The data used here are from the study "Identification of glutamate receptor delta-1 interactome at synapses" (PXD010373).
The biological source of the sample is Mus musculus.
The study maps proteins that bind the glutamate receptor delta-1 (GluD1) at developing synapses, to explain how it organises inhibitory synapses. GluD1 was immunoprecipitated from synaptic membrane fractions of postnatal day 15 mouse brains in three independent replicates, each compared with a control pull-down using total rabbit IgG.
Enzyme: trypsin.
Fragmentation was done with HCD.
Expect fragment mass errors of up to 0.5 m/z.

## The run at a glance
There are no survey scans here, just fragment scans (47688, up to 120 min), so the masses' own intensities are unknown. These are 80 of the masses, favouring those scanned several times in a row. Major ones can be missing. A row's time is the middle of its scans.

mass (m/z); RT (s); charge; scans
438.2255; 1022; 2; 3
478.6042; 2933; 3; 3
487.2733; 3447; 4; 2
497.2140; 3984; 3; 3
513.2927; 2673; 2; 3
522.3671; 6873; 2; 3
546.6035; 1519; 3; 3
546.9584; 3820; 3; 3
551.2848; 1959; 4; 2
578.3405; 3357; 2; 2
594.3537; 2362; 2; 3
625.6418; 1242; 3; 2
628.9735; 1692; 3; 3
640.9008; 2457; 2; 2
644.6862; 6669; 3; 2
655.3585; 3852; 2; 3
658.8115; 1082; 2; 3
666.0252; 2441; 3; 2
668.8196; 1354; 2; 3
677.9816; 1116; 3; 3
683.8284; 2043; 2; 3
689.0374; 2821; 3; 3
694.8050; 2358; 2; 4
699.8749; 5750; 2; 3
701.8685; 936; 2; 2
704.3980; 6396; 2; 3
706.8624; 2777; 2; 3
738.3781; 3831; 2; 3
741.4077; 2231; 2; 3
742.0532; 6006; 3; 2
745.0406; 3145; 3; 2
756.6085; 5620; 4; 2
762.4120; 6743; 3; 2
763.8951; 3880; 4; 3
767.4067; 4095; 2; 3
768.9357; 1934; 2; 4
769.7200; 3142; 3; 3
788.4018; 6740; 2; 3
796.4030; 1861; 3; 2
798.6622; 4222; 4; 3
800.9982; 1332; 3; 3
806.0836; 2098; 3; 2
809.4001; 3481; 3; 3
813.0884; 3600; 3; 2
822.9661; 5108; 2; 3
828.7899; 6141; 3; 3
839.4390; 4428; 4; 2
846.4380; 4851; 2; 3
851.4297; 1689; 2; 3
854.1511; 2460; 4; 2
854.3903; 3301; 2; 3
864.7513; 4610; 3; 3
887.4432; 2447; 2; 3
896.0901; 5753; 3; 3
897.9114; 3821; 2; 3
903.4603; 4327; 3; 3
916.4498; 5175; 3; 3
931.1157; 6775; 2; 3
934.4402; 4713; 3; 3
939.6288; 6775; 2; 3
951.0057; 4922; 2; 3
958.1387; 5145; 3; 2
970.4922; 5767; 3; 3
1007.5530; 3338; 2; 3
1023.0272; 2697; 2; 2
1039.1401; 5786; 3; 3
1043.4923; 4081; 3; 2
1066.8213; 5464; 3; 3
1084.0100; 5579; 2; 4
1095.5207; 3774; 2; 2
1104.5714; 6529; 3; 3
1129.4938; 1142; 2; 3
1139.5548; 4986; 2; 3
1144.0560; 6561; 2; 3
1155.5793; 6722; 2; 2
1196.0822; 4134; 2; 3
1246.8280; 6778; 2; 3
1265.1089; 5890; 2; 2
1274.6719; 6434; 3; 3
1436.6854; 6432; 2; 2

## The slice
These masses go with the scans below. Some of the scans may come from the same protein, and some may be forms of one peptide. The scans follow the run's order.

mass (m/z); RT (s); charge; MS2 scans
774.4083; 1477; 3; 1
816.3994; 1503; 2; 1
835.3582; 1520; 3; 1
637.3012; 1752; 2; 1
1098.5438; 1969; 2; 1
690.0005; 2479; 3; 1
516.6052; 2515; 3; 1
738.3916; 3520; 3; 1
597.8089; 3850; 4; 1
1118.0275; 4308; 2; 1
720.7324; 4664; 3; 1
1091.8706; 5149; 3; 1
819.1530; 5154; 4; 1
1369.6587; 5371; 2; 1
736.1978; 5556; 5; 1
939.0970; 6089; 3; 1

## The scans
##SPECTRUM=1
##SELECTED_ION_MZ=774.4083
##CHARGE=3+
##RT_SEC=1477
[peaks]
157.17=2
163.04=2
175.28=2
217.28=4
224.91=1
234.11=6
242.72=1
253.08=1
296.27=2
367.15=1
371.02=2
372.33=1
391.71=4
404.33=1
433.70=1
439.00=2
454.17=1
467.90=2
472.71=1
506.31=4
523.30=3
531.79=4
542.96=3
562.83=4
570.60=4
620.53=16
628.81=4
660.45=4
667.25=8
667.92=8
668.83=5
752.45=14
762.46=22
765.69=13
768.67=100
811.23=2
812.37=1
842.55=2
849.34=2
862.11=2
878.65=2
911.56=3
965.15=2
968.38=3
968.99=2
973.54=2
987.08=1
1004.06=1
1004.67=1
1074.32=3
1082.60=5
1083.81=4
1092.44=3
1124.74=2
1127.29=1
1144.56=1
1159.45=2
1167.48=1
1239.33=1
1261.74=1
Marked peaks: 175.28: y1; 911.56: y9; 968.38: y10; 562.83: y11(2+); 620.53: y12(2+); 542.96: y15(3+); 234.11: b5(2+); 811.23: b9; 1082.60: b11; 157.17: y1-H2O; 768.67: precursor-H2O(3+); 812.37: b9 isotope
Rank 1: RPAAAASADRDDRGPPTSVAALR, 0.90

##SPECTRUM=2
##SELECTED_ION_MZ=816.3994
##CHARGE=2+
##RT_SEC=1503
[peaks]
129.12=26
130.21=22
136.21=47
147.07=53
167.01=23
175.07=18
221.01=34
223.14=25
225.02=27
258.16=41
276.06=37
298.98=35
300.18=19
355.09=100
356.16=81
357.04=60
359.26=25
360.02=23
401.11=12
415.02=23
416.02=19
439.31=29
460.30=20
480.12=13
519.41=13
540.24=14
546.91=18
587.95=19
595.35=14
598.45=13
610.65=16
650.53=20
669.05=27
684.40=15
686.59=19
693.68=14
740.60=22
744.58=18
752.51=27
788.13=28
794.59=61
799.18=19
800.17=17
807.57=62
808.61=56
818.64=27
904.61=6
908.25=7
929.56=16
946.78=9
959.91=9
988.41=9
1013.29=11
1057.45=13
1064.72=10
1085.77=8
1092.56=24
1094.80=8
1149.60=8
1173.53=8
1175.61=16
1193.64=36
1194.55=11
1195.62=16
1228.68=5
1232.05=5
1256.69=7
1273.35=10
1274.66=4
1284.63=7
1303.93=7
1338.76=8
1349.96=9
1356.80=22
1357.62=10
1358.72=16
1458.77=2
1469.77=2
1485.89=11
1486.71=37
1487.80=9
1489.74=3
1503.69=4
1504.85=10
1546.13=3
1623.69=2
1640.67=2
Marked peaks: 147.07: y1; 276.06: y2; 439.31: y3; 359.26: b3; 460.30: b4; 929.56: b9; 1092.56: b10; 546.91: b10(2+); 1193.64: b11; 1356.80: b12; 129.12: y1-H2O; 258.16: y2-H2O; 1256.69: y11-NH3; 1175.61: b11-H2O; 1338.76: b12-H2O; 175.07: a2; 540.24: y4 or b5-NH3; 807.57: precursor-H2O(2+); 136.21: immonium Y; 1194.55: b11 isotope; 1357.62: b12 isotope
Rank 1: TTRTPEVSGYTYEK, 0.99

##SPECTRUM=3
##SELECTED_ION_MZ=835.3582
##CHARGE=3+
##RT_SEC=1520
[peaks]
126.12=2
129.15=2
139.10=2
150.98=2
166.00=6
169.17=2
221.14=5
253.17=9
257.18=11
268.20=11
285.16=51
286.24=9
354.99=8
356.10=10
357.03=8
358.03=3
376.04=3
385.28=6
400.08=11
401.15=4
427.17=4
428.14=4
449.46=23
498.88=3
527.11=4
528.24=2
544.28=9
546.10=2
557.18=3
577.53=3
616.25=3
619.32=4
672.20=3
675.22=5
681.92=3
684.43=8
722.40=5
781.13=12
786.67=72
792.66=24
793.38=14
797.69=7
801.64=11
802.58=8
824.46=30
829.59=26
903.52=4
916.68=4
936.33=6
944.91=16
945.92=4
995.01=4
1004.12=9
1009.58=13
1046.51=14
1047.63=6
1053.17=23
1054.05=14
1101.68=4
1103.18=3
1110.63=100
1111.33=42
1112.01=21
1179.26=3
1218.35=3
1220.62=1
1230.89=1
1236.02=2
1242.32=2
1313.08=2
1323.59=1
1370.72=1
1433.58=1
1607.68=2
Marked peaks: 449.46: y6(2+); 801.64: y12(2+); 916.68: y14(2+); 944.91: y15(2+); 1009.58: y16(2+); 1053.17: y17(2+); 1110.63: y18(2+); 400.08: b3; 616.25: b5; 1004.12: b9; 129.15: y1-H2O; 257.18: a2; 285.16: b2 or y2-H2O; 786.67: y19(3+) or b19(3+); 792.66: y12-H2O(2+) or y12-NH3(2+); 829.59: precursor-H2O(3+); 401.15: b3 isotope
Rank 1: FHDSEGDDTEETEDYRQFRK, 0.99

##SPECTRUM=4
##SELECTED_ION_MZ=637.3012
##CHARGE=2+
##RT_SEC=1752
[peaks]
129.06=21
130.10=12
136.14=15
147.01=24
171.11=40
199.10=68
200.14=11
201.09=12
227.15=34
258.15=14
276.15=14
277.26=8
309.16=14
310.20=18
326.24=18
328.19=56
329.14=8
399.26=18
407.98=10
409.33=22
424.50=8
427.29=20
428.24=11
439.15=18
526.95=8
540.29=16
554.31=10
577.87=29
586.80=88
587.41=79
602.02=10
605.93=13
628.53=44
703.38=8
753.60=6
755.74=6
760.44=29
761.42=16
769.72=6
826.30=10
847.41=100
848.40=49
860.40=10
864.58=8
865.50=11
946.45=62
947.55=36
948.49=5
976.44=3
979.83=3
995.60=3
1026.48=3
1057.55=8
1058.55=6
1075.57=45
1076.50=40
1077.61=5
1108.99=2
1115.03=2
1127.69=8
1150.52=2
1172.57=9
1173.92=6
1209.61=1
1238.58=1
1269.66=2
Relative to scan 2, this peptide measures about 358.20 Da lighter. Shared peaks include scan 2's y1, y2 and y3.
Marked peaks: 147.01: y1; 276.15: y2; 439.15: y3; 540.29: y4; 703.38: y5; 760.44: y6; 847.41: y7; 424.50: y7(2+); 946.45: y8; 1075.57: y9; 1172.57: y10; 586.80: y10(2+); 199.10: b2; 328.19: b3; 427.29: b4; 1127.69: b10; 129.06: y1-H2O; 258.15: y2-H2O; 1057.55: y9-H2O; 577.87: y10-H2O(2+); 310.20: b3-H2O; 409.33: b4-H2O; 171.11: a2; 399.26: a4; 628.53: precursor-H2O(2+); 136.14: immonium Y; 761.42: y6 isotope; 848.40: y7 isotope; 947.55: y8 isotope
Rank 1: TPEVSGYTYEK, 0.99

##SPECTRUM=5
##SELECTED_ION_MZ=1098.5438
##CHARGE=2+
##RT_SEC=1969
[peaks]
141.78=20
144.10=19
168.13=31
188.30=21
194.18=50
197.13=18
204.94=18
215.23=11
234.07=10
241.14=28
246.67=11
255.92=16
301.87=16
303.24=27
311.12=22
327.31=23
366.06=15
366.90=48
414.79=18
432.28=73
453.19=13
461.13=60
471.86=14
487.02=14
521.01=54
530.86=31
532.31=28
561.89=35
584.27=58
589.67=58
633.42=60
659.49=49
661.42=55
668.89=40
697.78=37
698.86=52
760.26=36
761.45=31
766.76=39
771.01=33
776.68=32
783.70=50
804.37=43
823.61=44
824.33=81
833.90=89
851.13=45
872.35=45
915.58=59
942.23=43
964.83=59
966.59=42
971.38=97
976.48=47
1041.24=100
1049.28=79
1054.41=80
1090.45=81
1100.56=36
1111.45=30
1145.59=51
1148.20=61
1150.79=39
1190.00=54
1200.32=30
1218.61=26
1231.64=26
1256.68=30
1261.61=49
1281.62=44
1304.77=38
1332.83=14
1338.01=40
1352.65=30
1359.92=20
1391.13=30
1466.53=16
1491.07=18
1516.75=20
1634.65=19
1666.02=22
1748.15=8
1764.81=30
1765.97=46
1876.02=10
Marked peaks: 303.24: y2; 915.58: y8; 1304.77: y12; 1666.02: y15; 1281.62: b12; 1352.65: b13; 1876.02: b18-H2O; 432.28: y3 or b4; 1764.81: y16 or b17
Rank 1: KTSDVETMSSQSALALDERK, 0.90

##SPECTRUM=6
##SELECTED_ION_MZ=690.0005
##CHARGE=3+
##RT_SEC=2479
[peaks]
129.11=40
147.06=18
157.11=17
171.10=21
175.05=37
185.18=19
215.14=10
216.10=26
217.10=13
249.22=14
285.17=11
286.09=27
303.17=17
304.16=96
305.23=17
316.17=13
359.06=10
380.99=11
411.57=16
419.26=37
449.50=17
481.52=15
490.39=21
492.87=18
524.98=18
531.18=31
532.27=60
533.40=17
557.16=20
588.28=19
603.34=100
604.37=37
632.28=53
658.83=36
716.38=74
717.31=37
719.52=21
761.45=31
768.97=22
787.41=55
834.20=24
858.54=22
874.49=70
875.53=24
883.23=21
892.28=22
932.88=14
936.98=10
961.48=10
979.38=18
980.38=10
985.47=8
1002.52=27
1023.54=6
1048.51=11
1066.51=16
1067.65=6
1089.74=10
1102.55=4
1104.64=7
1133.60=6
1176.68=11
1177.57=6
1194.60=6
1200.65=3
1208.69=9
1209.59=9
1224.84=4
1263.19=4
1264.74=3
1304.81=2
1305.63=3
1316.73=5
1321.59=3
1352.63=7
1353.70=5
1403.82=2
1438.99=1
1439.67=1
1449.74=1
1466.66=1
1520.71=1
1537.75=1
Compared with scan 5, the neutral mass is about 128.09 Da lighter. The peaks in common include scan 5's b13. Moved by the same mass: scan 5's y2 to 175.05 (y1 here), y8 to 787.41 (y7 here), y12 to 1176.68 (y11 here), y15 to 1537.75 (y14 here).
Marked peaks: 175.05: y1; 304.16: y2; 419.26: y3; 532.27: y4; 603.34: y5; 716.38: y6; 787.41: y7; 874.49: y8; 1002.52: y9; 1176.68: y11; 1537.75: y14; 531.18: b5; 761.45: b7; 892.28: b8; 979.38: b9; 490.39: b9(2+); 1066.51: b10; 1194.60: b11; 1352.63: b13; 768.97: b15(2+); 883.23: b17(2+); 157.11: y1-H2O; 286.09: y2-H2O; 985.47: y9-NH3; 492.87: y9-H2O(2+); 524.98: b10-H2O(2+); 632.28: b12-H2O(2+) or a6; 961.48: b9-H2O or y18-H2O(2+); 533.40: y4 isotope; 604.37: y5 isotope; 717.31: y6 isotope; 875.53: y8 isotope; 980.38: b9 isotope; 1067.65: b10 isotope; 1177.57: y11 isotope; 1353.70: b13 isotope
Rank 1: KTSDVETMSSQSALALDER, 0.99

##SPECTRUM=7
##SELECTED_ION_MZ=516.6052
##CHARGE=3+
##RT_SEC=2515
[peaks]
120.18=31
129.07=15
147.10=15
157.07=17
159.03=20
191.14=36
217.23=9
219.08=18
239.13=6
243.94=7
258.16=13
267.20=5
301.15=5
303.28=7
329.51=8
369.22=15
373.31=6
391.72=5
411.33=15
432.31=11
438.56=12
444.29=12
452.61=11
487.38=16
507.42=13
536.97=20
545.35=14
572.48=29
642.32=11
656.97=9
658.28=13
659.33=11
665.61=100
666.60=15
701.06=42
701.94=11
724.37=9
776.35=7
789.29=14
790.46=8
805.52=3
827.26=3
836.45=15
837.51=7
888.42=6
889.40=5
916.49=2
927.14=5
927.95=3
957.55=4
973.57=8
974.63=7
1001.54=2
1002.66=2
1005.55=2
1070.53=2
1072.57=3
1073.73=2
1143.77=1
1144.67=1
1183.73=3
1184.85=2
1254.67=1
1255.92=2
Marked peaks: 147.10: y1; 303.28: y3; 432.31: y4; 836.45: y7; 973.57: y8; 487.38: y8(2+); 1072.57: y9; 536.97: y9(2+); 572.48: y10(2+); 665.61: y11(2+); 444.29: y11(3+); 701.06: y12(2+); 219.08: b2; 129.07: y1-H2O; 191.14: a2; 120.18: immonium F; 159.03: immonium W; 837.51: y7 isotope; 1073.73: y9 isotope
Rank 1: FAWAVHFEKEGVK, 0.99

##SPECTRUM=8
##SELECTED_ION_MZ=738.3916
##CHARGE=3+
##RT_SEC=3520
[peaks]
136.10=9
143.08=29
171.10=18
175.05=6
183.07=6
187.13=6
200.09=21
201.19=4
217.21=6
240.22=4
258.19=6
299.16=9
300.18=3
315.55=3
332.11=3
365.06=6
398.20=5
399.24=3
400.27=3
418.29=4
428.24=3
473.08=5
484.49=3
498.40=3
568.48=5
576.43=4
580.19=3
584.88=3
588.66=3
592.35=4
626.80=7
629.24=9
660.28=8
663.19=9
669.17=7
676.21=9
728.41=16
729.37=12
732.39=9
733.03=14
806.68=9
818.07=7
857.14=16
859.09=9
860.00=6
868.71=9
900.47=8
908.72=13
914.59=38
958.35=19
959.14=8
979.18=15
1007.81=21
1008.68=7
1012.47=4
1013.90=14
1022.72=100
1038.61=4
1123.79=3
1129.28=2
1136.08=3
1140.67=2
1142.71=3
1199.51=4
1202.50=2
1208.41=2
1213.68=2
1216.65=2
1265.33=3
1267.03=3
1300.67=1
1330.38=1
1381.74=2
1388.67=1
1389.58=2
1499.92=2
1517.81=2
Marked peaks: 175.05: y1; 728.41: y6; 1142.71: y10; 1388.67: y12; 859.09: y15(2+); 908.72: y16(2+); 958.35: y17(2+); 1007.81: y18(2+); 200.09: b2; 299.16: b3; 398.20: b4; 1300.67: b12; 183.07: b2-NH3; 732.39: precursor-H2O(3+)
Rank 1: AQVVVTVKDMNDNAPTIEIR, 0.99

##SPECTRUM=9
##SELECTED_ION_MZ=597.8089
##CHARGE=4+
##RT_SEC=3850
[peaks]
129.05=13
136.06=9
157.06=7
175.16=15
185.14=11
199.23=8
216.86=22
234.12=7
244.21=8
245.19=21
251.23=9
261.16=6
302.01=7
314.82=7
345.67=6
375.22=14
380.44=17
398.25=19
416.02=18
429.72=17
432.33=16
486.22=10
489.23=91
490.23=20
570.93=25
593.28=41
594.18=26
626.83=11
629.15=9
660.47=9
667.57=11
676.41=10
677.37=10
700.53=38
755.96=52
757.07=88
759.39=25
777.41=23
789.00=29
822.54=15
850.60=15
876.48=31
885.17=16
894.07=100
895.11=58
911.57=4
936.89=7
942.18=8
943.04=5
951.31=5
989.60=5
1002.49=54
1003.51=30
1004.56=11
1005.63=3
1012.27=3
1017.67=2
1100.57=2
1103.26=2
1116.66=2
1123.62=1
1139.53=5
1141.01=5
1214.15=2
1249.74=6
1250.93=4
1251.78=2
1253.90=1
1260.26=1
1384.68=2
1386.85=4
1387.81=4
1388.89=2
Marked peaks: 175.16: y1; 375.22: y3; 432.33: y4; 216.86: y4(2+); 489.23: y5; 245.19: y5(2+); 1002.49: y10; 1139.53: y11; 626.83: y12(2+); 700.53: y13(2+); 757.07: y14(2+); 244.21: b2; 593.28: b5; 345.67: b6(2+); 777.41: b7; 876.48: b8; 989.60: b9; 1249.74: b11; 1386.85: b12; 894.07: b16(2+); 157.06: y1-H2O; 759.39: b7-H2O; 885.17: b16-H2O(2+); 136.06: immonium Y; 490.23: y5 isotope; 1003.51: y10 isotope; 1250.93: b11 isotope; 1387.81: b12 isotope
Rank 1: SRVYSPSVLFLHPDMGIGGAER, 0.99

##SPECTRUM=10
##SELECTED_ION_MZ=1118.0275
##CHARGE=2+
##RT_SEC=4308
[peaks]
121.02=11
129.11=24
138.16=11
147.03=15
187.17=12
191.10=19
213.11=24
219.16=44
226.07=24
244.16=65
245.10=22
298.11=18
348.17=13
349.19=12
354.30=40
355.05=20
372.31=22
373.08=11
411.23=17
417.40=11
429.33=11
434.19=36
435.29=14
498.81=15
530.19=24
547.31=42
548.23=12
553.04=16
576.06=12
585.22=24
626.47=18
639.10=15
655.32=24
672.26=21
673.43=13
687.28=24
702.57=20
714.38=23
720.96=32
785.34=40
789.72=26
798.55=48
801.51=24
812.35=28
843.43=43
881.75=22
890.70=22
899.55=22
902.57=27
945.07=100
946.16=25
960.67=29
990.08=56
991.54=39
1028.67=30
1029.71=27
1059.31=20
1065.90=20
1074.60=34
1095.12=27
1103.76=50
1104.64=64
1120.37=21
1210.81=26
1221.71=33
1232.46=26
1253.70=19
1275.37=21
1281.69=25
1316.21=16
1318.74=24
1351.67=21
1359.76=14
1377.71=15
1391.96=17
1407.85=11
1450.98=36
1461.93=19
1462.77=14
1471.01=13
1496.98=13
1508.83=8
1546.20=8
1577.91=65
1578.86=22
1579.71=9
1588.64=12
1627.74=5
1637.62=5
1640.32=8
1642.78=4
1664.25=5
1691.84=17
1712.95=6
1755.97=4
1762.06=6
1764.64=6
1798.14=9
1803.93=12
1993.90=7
Marked peaks: 147.03: y1; 244.16: y2; 372.31: y3; 585.22: y5; 714.38: y6; 843.43: y7; 1103.76: y9; 219.16: b2; 348.17: b3; 1764.64: b15; 129.11: y1-H2O; 226.07: y2-H2O; 354.30: y3-H2O; 191.10: a2
Rank 1: FAEPDSEENILFEENVQPK, 0.90

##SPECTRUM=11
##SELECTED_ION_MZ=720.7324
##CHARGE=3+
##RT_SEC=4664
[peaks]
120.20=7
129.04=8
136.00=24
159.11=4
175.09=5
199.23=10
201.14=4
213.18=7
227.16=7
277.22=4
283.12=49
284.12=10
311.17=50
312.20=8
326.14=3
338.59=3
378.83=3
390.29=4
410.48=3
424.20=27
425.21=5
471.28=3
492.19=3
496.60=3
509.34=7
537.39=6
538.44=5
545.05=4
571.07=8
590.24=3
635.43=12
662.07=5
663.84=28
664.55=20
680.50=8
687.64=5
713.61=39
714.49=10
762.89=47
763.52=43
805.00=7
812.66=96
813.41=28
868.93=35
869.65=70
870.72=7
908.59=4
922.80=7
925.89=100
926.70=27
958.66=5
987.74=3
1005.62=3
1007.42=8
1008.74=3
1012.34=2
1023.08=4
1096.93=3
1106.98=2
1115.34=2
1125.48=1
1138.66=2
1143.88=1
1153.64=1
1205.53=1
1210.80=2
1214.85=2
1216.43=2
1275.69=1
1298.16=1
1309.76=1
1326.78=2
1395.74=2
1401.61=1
Marked peaks: 175.09: y1; 571.07: y9(2+); 635.43: y10(2+); 1326.78: y11; 663.84: y11(2+); 713.61: y12(2+); 762.89: y13(2+); 812.66: y14(2+); 868.93: y15(2+); 925.89: y16(2+); 311.17: b2; 424.20: b3; 537.39: b4; 283.12: a2; 136.00: immonium Y; 425.21: b3 isotope
Rank 1: FYLLVVVGETVTEEHLRR, 0.99

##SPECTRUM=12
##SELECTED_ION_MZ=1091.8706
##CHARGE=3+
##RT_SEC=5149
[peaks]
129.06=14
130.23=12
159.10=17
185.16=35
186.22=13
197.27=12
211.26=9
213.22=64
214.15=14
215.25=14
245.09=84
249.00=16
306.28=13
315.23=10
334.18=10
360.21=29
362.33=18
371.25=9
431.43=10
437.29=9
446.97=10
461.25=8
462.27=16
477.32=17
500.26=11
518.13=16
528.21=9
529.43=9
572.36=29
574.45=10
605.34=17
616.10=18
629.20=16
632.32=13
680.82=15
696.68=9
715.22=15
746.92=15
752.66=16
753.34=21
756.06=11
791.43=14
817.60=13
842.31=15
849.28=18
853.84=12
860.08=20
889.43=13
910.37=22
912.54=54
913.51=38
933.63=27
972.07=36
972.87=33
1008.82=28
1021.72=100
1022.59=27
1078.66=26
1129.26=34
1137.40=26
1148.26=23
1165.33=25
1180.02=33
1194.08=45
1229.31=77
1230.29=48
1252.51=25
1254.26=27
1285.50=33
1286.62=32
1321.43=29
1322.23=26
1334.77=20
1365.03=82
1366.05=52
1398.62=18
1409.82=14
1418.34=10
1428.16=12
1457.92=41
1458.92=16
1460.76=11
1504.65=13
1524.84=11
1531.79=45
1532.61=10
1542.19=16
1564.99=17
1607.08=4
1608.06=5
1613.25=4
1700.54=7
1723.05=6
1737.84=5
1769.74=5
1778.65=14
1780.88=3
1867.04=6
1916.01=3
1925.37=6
Marked peaks: 362.33: y3; 477.32: y4; 605.34: y6; 791.43: y8; 632.32: y12(2+); 1504.65: y14; 1078.66: y20(2+); 1129.26: y21(2+); 1229.31: y23(2+); 1321.43: y25(2+); 1365.03: y26(2+); 910.37: y26(3+); 1457.92: y27(2+); 213.22: b2; 360.21: b3; 817.60: b7; 1769.74: b16; 129.06: y1-H2O; 889.43: y9-NH3; 528.21: b4-H2O; 185.16: a2; 753.34: y21(3+) or y14(2+); 1285.50: y24(2+) or b23(2+); 159.10: immonium W
Rank 1: VIFWSALAETDHLNGDLKEEVDSVAGDTNK, 0.99

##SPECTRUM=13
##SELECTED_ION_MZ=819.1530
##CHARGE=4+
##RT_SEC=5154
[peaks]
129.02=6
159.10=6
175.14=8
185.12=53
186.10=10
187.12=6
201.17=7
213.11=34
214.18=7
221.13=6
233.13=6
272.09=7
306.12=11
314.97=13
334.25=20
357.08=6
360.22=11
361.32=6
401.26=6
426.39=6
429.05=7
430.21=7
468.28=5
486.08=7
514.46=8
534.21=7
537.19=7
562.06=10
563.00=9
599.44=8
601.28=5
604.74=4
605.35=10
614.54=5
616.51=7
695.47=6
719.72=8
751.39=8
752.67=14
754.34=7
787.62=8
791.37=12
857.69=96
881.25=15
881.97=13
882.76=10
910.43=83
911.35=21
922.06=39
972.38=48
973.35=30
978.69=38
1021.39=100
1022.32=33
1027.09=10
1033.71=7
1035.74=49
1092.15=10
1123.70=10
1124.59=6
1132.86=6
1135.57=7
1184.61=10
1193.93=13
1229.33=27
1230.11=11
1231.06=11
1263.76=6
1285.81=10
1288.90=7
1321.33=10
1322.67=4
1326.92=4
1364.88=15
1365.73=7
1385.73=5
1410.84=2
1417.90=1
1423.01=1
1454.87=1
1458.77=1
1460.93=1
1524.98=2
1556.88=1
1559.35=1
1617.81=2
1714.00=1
Same neutral mass as scan 12, at another charge and at about the same time. The peaks in common include scan 12's b2, b3, y6, y8, y23(2+), y25(2+), y26(2+) and y26(3+).
Marked peaks: 534.21: y5; 605.35: y6; 791.37: y8; 1263.76: y12; 1193.93: y22(2+); 1229.33: y23(2+); 1321.33: y25(2+); 881.25: y25(3+); 1364.88: y26(2+); 910.43: y26(3+); 972.38: y27(3+); 213.11: b2; 360.22: b3; 129.02: y1-H2O; 185.12: a2; 857.69: y24(3+) or b23(3+); 1021.39: y19(2+) or y28(3+); 1184.61: b21(2+) or y22-H2O(2+); 1285.81: y24(2+) or b23(2+); 159.10: immonium W
Rank 1: VIFWSALAETDHLNGDLKEEVDSVAGDTNK, 0.98

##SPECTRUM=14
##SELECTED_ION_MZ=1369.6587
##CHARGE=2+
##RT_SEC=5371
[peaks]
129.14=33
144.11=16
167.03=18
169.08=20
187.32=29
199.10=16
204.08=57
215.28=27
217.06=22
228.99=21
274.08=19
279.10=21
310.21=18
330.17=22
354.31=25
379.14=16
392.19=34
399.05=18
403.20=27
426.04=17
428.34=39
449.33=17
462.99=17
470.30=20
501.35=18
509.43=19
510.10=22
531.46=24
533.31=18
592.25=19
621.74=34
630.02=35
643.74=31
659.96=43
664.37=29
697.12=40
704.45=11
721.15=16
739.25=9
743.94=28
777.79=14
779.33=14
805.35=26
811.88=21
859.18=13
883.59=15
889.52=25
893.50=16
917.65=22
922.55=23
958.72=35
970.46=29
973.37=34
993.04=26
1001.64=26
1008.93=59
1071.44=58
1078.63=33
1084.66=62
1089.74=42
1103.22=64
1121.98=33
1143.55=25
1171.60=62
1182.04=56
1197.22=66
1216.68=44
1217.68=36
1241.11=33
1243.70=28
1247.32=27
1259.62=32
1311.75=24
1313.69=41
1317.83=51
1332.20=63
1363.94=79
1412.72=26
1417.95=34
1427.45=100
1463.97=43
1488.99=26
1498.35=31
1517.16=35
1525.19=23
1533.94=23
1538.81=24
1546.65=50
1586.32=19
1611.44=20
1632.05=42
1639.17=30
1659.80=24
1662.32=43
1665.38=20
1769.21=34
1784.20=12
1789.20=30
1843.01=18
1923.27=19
Marked peaks: none
Rank 1: unassigned

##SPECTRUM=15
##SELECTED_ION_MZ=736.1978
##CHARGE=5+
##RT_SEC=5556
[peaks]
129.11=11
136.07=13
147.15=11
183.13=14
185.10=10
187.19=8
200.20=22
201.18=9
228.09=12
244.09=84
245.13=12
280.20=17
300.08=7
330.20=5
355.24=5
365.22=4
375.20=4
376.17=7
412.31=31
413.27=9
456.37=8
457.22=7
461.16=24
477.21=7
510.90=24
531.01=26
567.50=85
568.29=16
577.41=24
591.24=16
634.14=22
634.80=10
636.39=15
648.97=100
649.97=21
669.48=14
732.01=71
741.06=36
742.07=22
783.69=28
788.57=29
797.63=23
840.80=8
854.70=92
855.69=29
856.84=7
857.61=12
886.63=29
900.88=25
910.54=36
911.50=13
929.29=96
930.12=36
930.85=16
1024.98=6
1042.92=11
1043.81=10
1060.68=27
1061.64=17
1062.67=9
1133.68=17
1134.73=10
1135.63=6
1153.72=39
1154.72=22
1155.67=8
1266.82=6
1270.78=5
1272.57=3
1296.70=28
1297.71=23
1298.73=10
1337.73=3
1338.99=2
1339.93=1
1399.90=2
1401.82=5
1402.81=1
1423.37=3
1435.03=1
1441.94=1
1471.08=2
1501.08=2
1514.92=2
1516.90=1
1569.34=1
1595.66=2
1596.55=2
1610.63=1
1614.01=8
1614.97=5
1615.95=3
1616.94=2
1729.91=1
Marked peaks: 147.15: y1; 244.09: y2; 456.37: y4; 1153.72: y10; 1266.82: y11; 634.14: y11(2+); 1337.73: y12; 783.69: y14(2+); 900.88: y16(2+); 929.29: y17(2+); 1042.92: y19(2+); 1272.57: y23(2+); 886.63: y24(3+); 355.24: b6(2+); 461.16: b8(2+); 510.90: b9(2+); 1133.68: b10; 567.50: b10(2+); 1296.70: b11; 648.97: b11(2+); 741.06: b13(2+); 797.63: b14(2+); 854.70: b15(2+); 129.11: y1-H2O; 187.19: a2; 577.41: b5-H2O or y10(2+); 669.48: y12(2+) or y6-NH3; 910.54: y8-NH3 or b16(2+); 136.07: immonium Y; 1134.73: b10 isotope; 1154.72: y10 isotope; 1297.71: b11 isotope
Rank 1: TLSHRNPDVLYPSLNIGSFDLAIPEKIDDLVPK, 0.99

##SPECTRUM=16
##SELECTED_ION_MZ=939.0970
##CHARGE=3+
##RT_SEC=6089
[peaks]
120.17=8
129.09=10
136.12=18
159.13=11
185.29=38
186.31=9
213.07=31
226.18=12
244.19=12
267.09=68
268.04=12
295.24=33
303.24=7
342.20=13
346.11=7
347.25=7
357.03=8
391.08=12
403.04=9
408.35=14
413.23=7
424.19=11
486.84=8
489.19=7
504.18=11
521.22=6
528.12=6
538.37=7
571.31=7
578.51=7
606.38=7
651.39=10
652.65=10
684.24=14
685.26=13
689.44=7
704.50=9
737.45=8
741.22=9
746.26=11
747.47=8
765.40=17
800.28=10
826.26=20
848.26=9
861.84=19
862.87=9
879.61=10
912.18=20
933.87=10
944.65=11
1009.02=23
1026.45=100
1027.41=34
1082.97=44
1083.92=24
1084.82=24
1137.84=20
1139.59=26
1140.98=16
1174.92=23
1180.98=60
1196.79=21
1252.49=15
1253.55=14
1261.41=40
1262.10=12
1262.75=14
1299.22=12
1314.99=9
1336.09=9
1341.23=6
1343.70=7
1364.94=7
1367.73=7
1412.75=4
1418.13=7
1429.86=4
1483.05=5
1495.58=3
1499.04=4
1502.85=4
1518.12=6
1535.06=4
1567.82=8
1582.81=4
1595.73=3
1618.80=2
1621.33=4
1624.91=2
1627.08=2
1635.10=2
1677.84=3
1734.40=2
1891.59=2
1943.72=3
Marked peaks: 408.35: y3; 684.24: y5; 826.26: y13(2+); 912.18: y15(2+); 1026.45: y17(2+); 1082.97: y18(2+); 1196.79: y20(2+); 1261.41: y21(2+); 295.24: b2; 424.19: b3; 213.07: b3(2+); 538.37: b4; 651.39: b5; 765.40: b6; 1009.02: b17(2+); 129.09: y1-H2O; 244.19: y2-NH3; 267.09: a2; 737.45: a6; 120.17: immonium F; 136.12: immonium Y
Rank 1: FFENLNPMGNSMEKEFTDYLFNK, 0.99

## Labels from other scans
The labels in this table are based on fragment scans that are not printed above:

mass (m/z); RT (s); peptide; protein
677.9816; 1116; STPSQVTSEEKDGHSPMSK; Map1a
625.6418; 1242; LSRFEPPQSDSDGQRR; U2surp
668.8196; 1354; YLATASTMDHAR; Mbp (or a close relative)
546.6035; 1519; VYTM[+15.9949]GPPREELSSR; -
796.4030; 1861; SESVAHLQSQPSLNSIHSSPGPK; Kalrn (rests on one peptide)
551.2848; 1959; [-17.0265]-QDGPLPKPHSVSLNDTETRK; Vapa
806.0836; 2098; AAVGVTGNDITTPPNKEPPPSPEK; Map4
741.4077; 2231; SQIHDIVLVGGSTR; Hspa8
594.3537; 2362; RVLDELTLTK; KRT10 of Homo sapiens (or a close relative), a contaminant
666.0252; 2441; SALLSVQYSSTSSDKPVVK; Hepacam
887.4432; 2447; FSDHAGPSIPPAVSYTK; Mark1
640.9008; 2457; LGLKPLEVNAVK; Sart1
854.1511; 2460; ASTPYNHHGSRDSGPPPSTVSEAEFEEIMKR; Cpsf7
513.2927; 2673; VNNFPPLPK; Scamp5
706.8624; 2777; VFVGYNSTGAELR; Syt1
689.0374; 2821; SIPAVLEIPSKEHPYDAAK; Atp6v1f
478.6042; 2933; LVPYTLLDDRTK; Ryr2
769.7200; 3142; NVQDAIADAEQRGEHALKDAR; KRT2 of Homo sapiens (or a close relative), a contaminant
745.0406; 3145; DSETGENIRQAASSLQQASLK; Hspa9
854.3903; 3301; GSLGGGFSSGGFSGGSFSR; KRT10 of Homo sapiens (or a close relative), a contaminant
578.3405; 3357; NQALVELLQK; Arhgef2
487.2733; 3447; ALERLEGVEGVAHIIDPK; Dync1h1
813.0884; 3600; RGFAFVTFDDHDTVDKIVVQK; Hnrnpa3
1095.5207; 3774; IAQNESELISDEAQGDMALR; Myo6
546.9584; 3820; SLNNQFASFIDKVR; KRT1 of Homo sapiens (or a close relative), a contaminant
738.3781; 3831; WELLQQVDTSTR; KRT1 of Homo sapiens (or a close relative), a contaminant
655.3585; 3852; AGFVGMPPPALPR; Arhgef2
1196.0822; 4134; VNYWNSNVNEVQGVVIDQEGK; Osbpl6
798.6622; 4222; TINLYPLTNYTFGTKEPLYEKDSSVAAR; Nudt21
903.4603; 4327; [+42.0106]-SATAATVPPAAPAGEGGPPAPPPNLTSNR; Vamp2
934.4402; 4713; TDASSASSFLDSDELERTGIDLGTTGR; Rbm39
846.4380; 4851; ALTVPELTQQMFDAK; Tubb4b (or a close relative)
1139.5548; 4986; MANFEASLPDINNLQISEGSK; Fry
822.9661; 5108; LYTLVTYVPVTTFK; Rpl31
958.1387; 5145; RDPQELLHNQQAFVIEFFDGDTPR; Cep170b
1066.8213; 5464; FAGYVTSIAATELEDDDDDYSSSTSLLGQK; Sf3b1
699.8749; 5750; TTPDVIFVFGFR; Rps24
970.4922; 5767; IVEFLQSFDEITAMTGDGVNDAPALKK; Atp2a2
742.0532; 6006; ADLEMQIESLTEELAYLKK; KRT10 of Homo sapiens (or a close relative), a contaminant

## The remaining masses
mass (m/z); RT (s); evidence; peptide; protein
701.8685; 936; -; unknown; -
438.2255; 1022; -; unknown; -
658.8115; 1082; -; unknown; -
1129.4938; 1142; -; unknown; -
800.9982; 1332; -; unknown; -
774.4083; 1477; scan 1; RPAAAASADRDDRGPPTSVAALR; Bcr
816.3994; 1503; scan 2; TTRTPEVSGYTYEK; Map1b
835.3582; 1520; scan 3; FHDSEGDDTEETEDYRQFRK; Bclaf1
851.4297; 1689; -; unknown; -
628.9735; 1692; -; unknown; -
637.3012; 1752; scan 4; TPEVSGYTYEK; Map1b
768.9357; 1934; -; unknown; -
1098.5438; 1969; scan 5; KTSDVETMSSQSALALDERK; Map1b
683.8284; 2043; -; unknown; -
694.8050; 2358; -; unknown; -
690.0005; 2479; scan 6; KTSDVETMSSQSALALDER; Map1b
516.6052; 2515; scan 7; FAWAVHFEKEGVK; Lsg1
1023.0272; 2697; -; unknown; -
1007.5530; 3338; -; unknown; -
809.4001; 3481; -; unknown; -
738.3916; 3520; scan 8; AQVVVTVKDMNDNAPTIEIR; Pcdh1
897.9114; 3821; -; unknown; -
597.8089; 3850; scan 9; SRVYSPSVLFLHPDMGIGGAER; Alg2
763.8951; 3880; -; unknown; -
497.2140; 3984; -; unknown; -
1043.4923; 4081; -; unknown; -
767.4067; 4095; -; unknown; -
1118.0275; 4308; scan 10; FAEPDSEENILFEENVQPK; Sos1
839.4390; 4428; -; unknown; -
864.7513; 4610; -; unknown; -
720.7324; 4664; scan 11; FYLLVVVGETVTEEHLRR; Map1b
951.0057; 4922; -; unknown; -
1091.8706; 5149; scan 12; VIFWSALAETDHLNGDLKEEVDSVAGDTNK; Lsg1
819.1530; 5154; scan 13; VIFWSALAETDHLNGDLKEEVDSVAGDTNK; Lsg1
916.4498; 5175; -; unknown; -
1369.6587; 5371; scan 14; unknown; -
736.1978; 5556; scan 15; TLSHRNPDVLYPSLNIGSFDLAIPEKIDDLVPK; Alg2
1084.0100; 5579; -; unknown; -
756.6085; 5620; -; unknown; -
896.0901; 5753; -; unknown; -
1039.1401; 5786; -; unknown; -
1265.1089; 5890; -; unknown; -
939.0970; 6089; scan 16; FFENLNPMGNSMEKEFTDYLFNK; Sos1
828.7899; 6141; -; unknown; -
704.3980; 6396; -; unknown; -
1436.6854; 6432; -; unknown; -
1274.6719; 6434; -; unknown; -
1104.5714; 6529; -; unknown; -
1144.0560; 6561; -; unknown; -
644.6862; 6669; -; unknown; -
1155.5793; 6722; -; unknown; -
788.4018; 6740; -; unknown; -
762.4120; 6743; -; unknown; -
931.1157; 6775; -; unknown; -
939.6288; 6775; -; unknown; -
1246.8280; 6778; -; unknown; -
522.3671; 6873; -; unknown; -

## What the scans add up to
- Scans 2, 4, 5, 6 and 11: 5 peptides of Microtubule-associated protein 1B (Map1b, P14873). These scans cover residues 37-54, 1472-1491 and 1959-1972 of its 2464 residues.
- Scans 7, 12 and 13: 2 peptides of Large subunit GTPase 1 homolog (Lsg1, Q3UM18). These scans cover residues 223-265 of its 644 residues.
- Scans 9 and 15: 2 peptides of Alpha-1,3/1,6-mannosyltransferase ALG2 (Alg2, Q9DBE8). These scans cover residues 10-31 and 190-222 of its 415 residues.
- Scans 10 and 16: 2 peptides of Son of sevenless homolog 1 (Sos1, Q62245). These scans cover residues 577-595 and 990-1012 of its 1319 residues.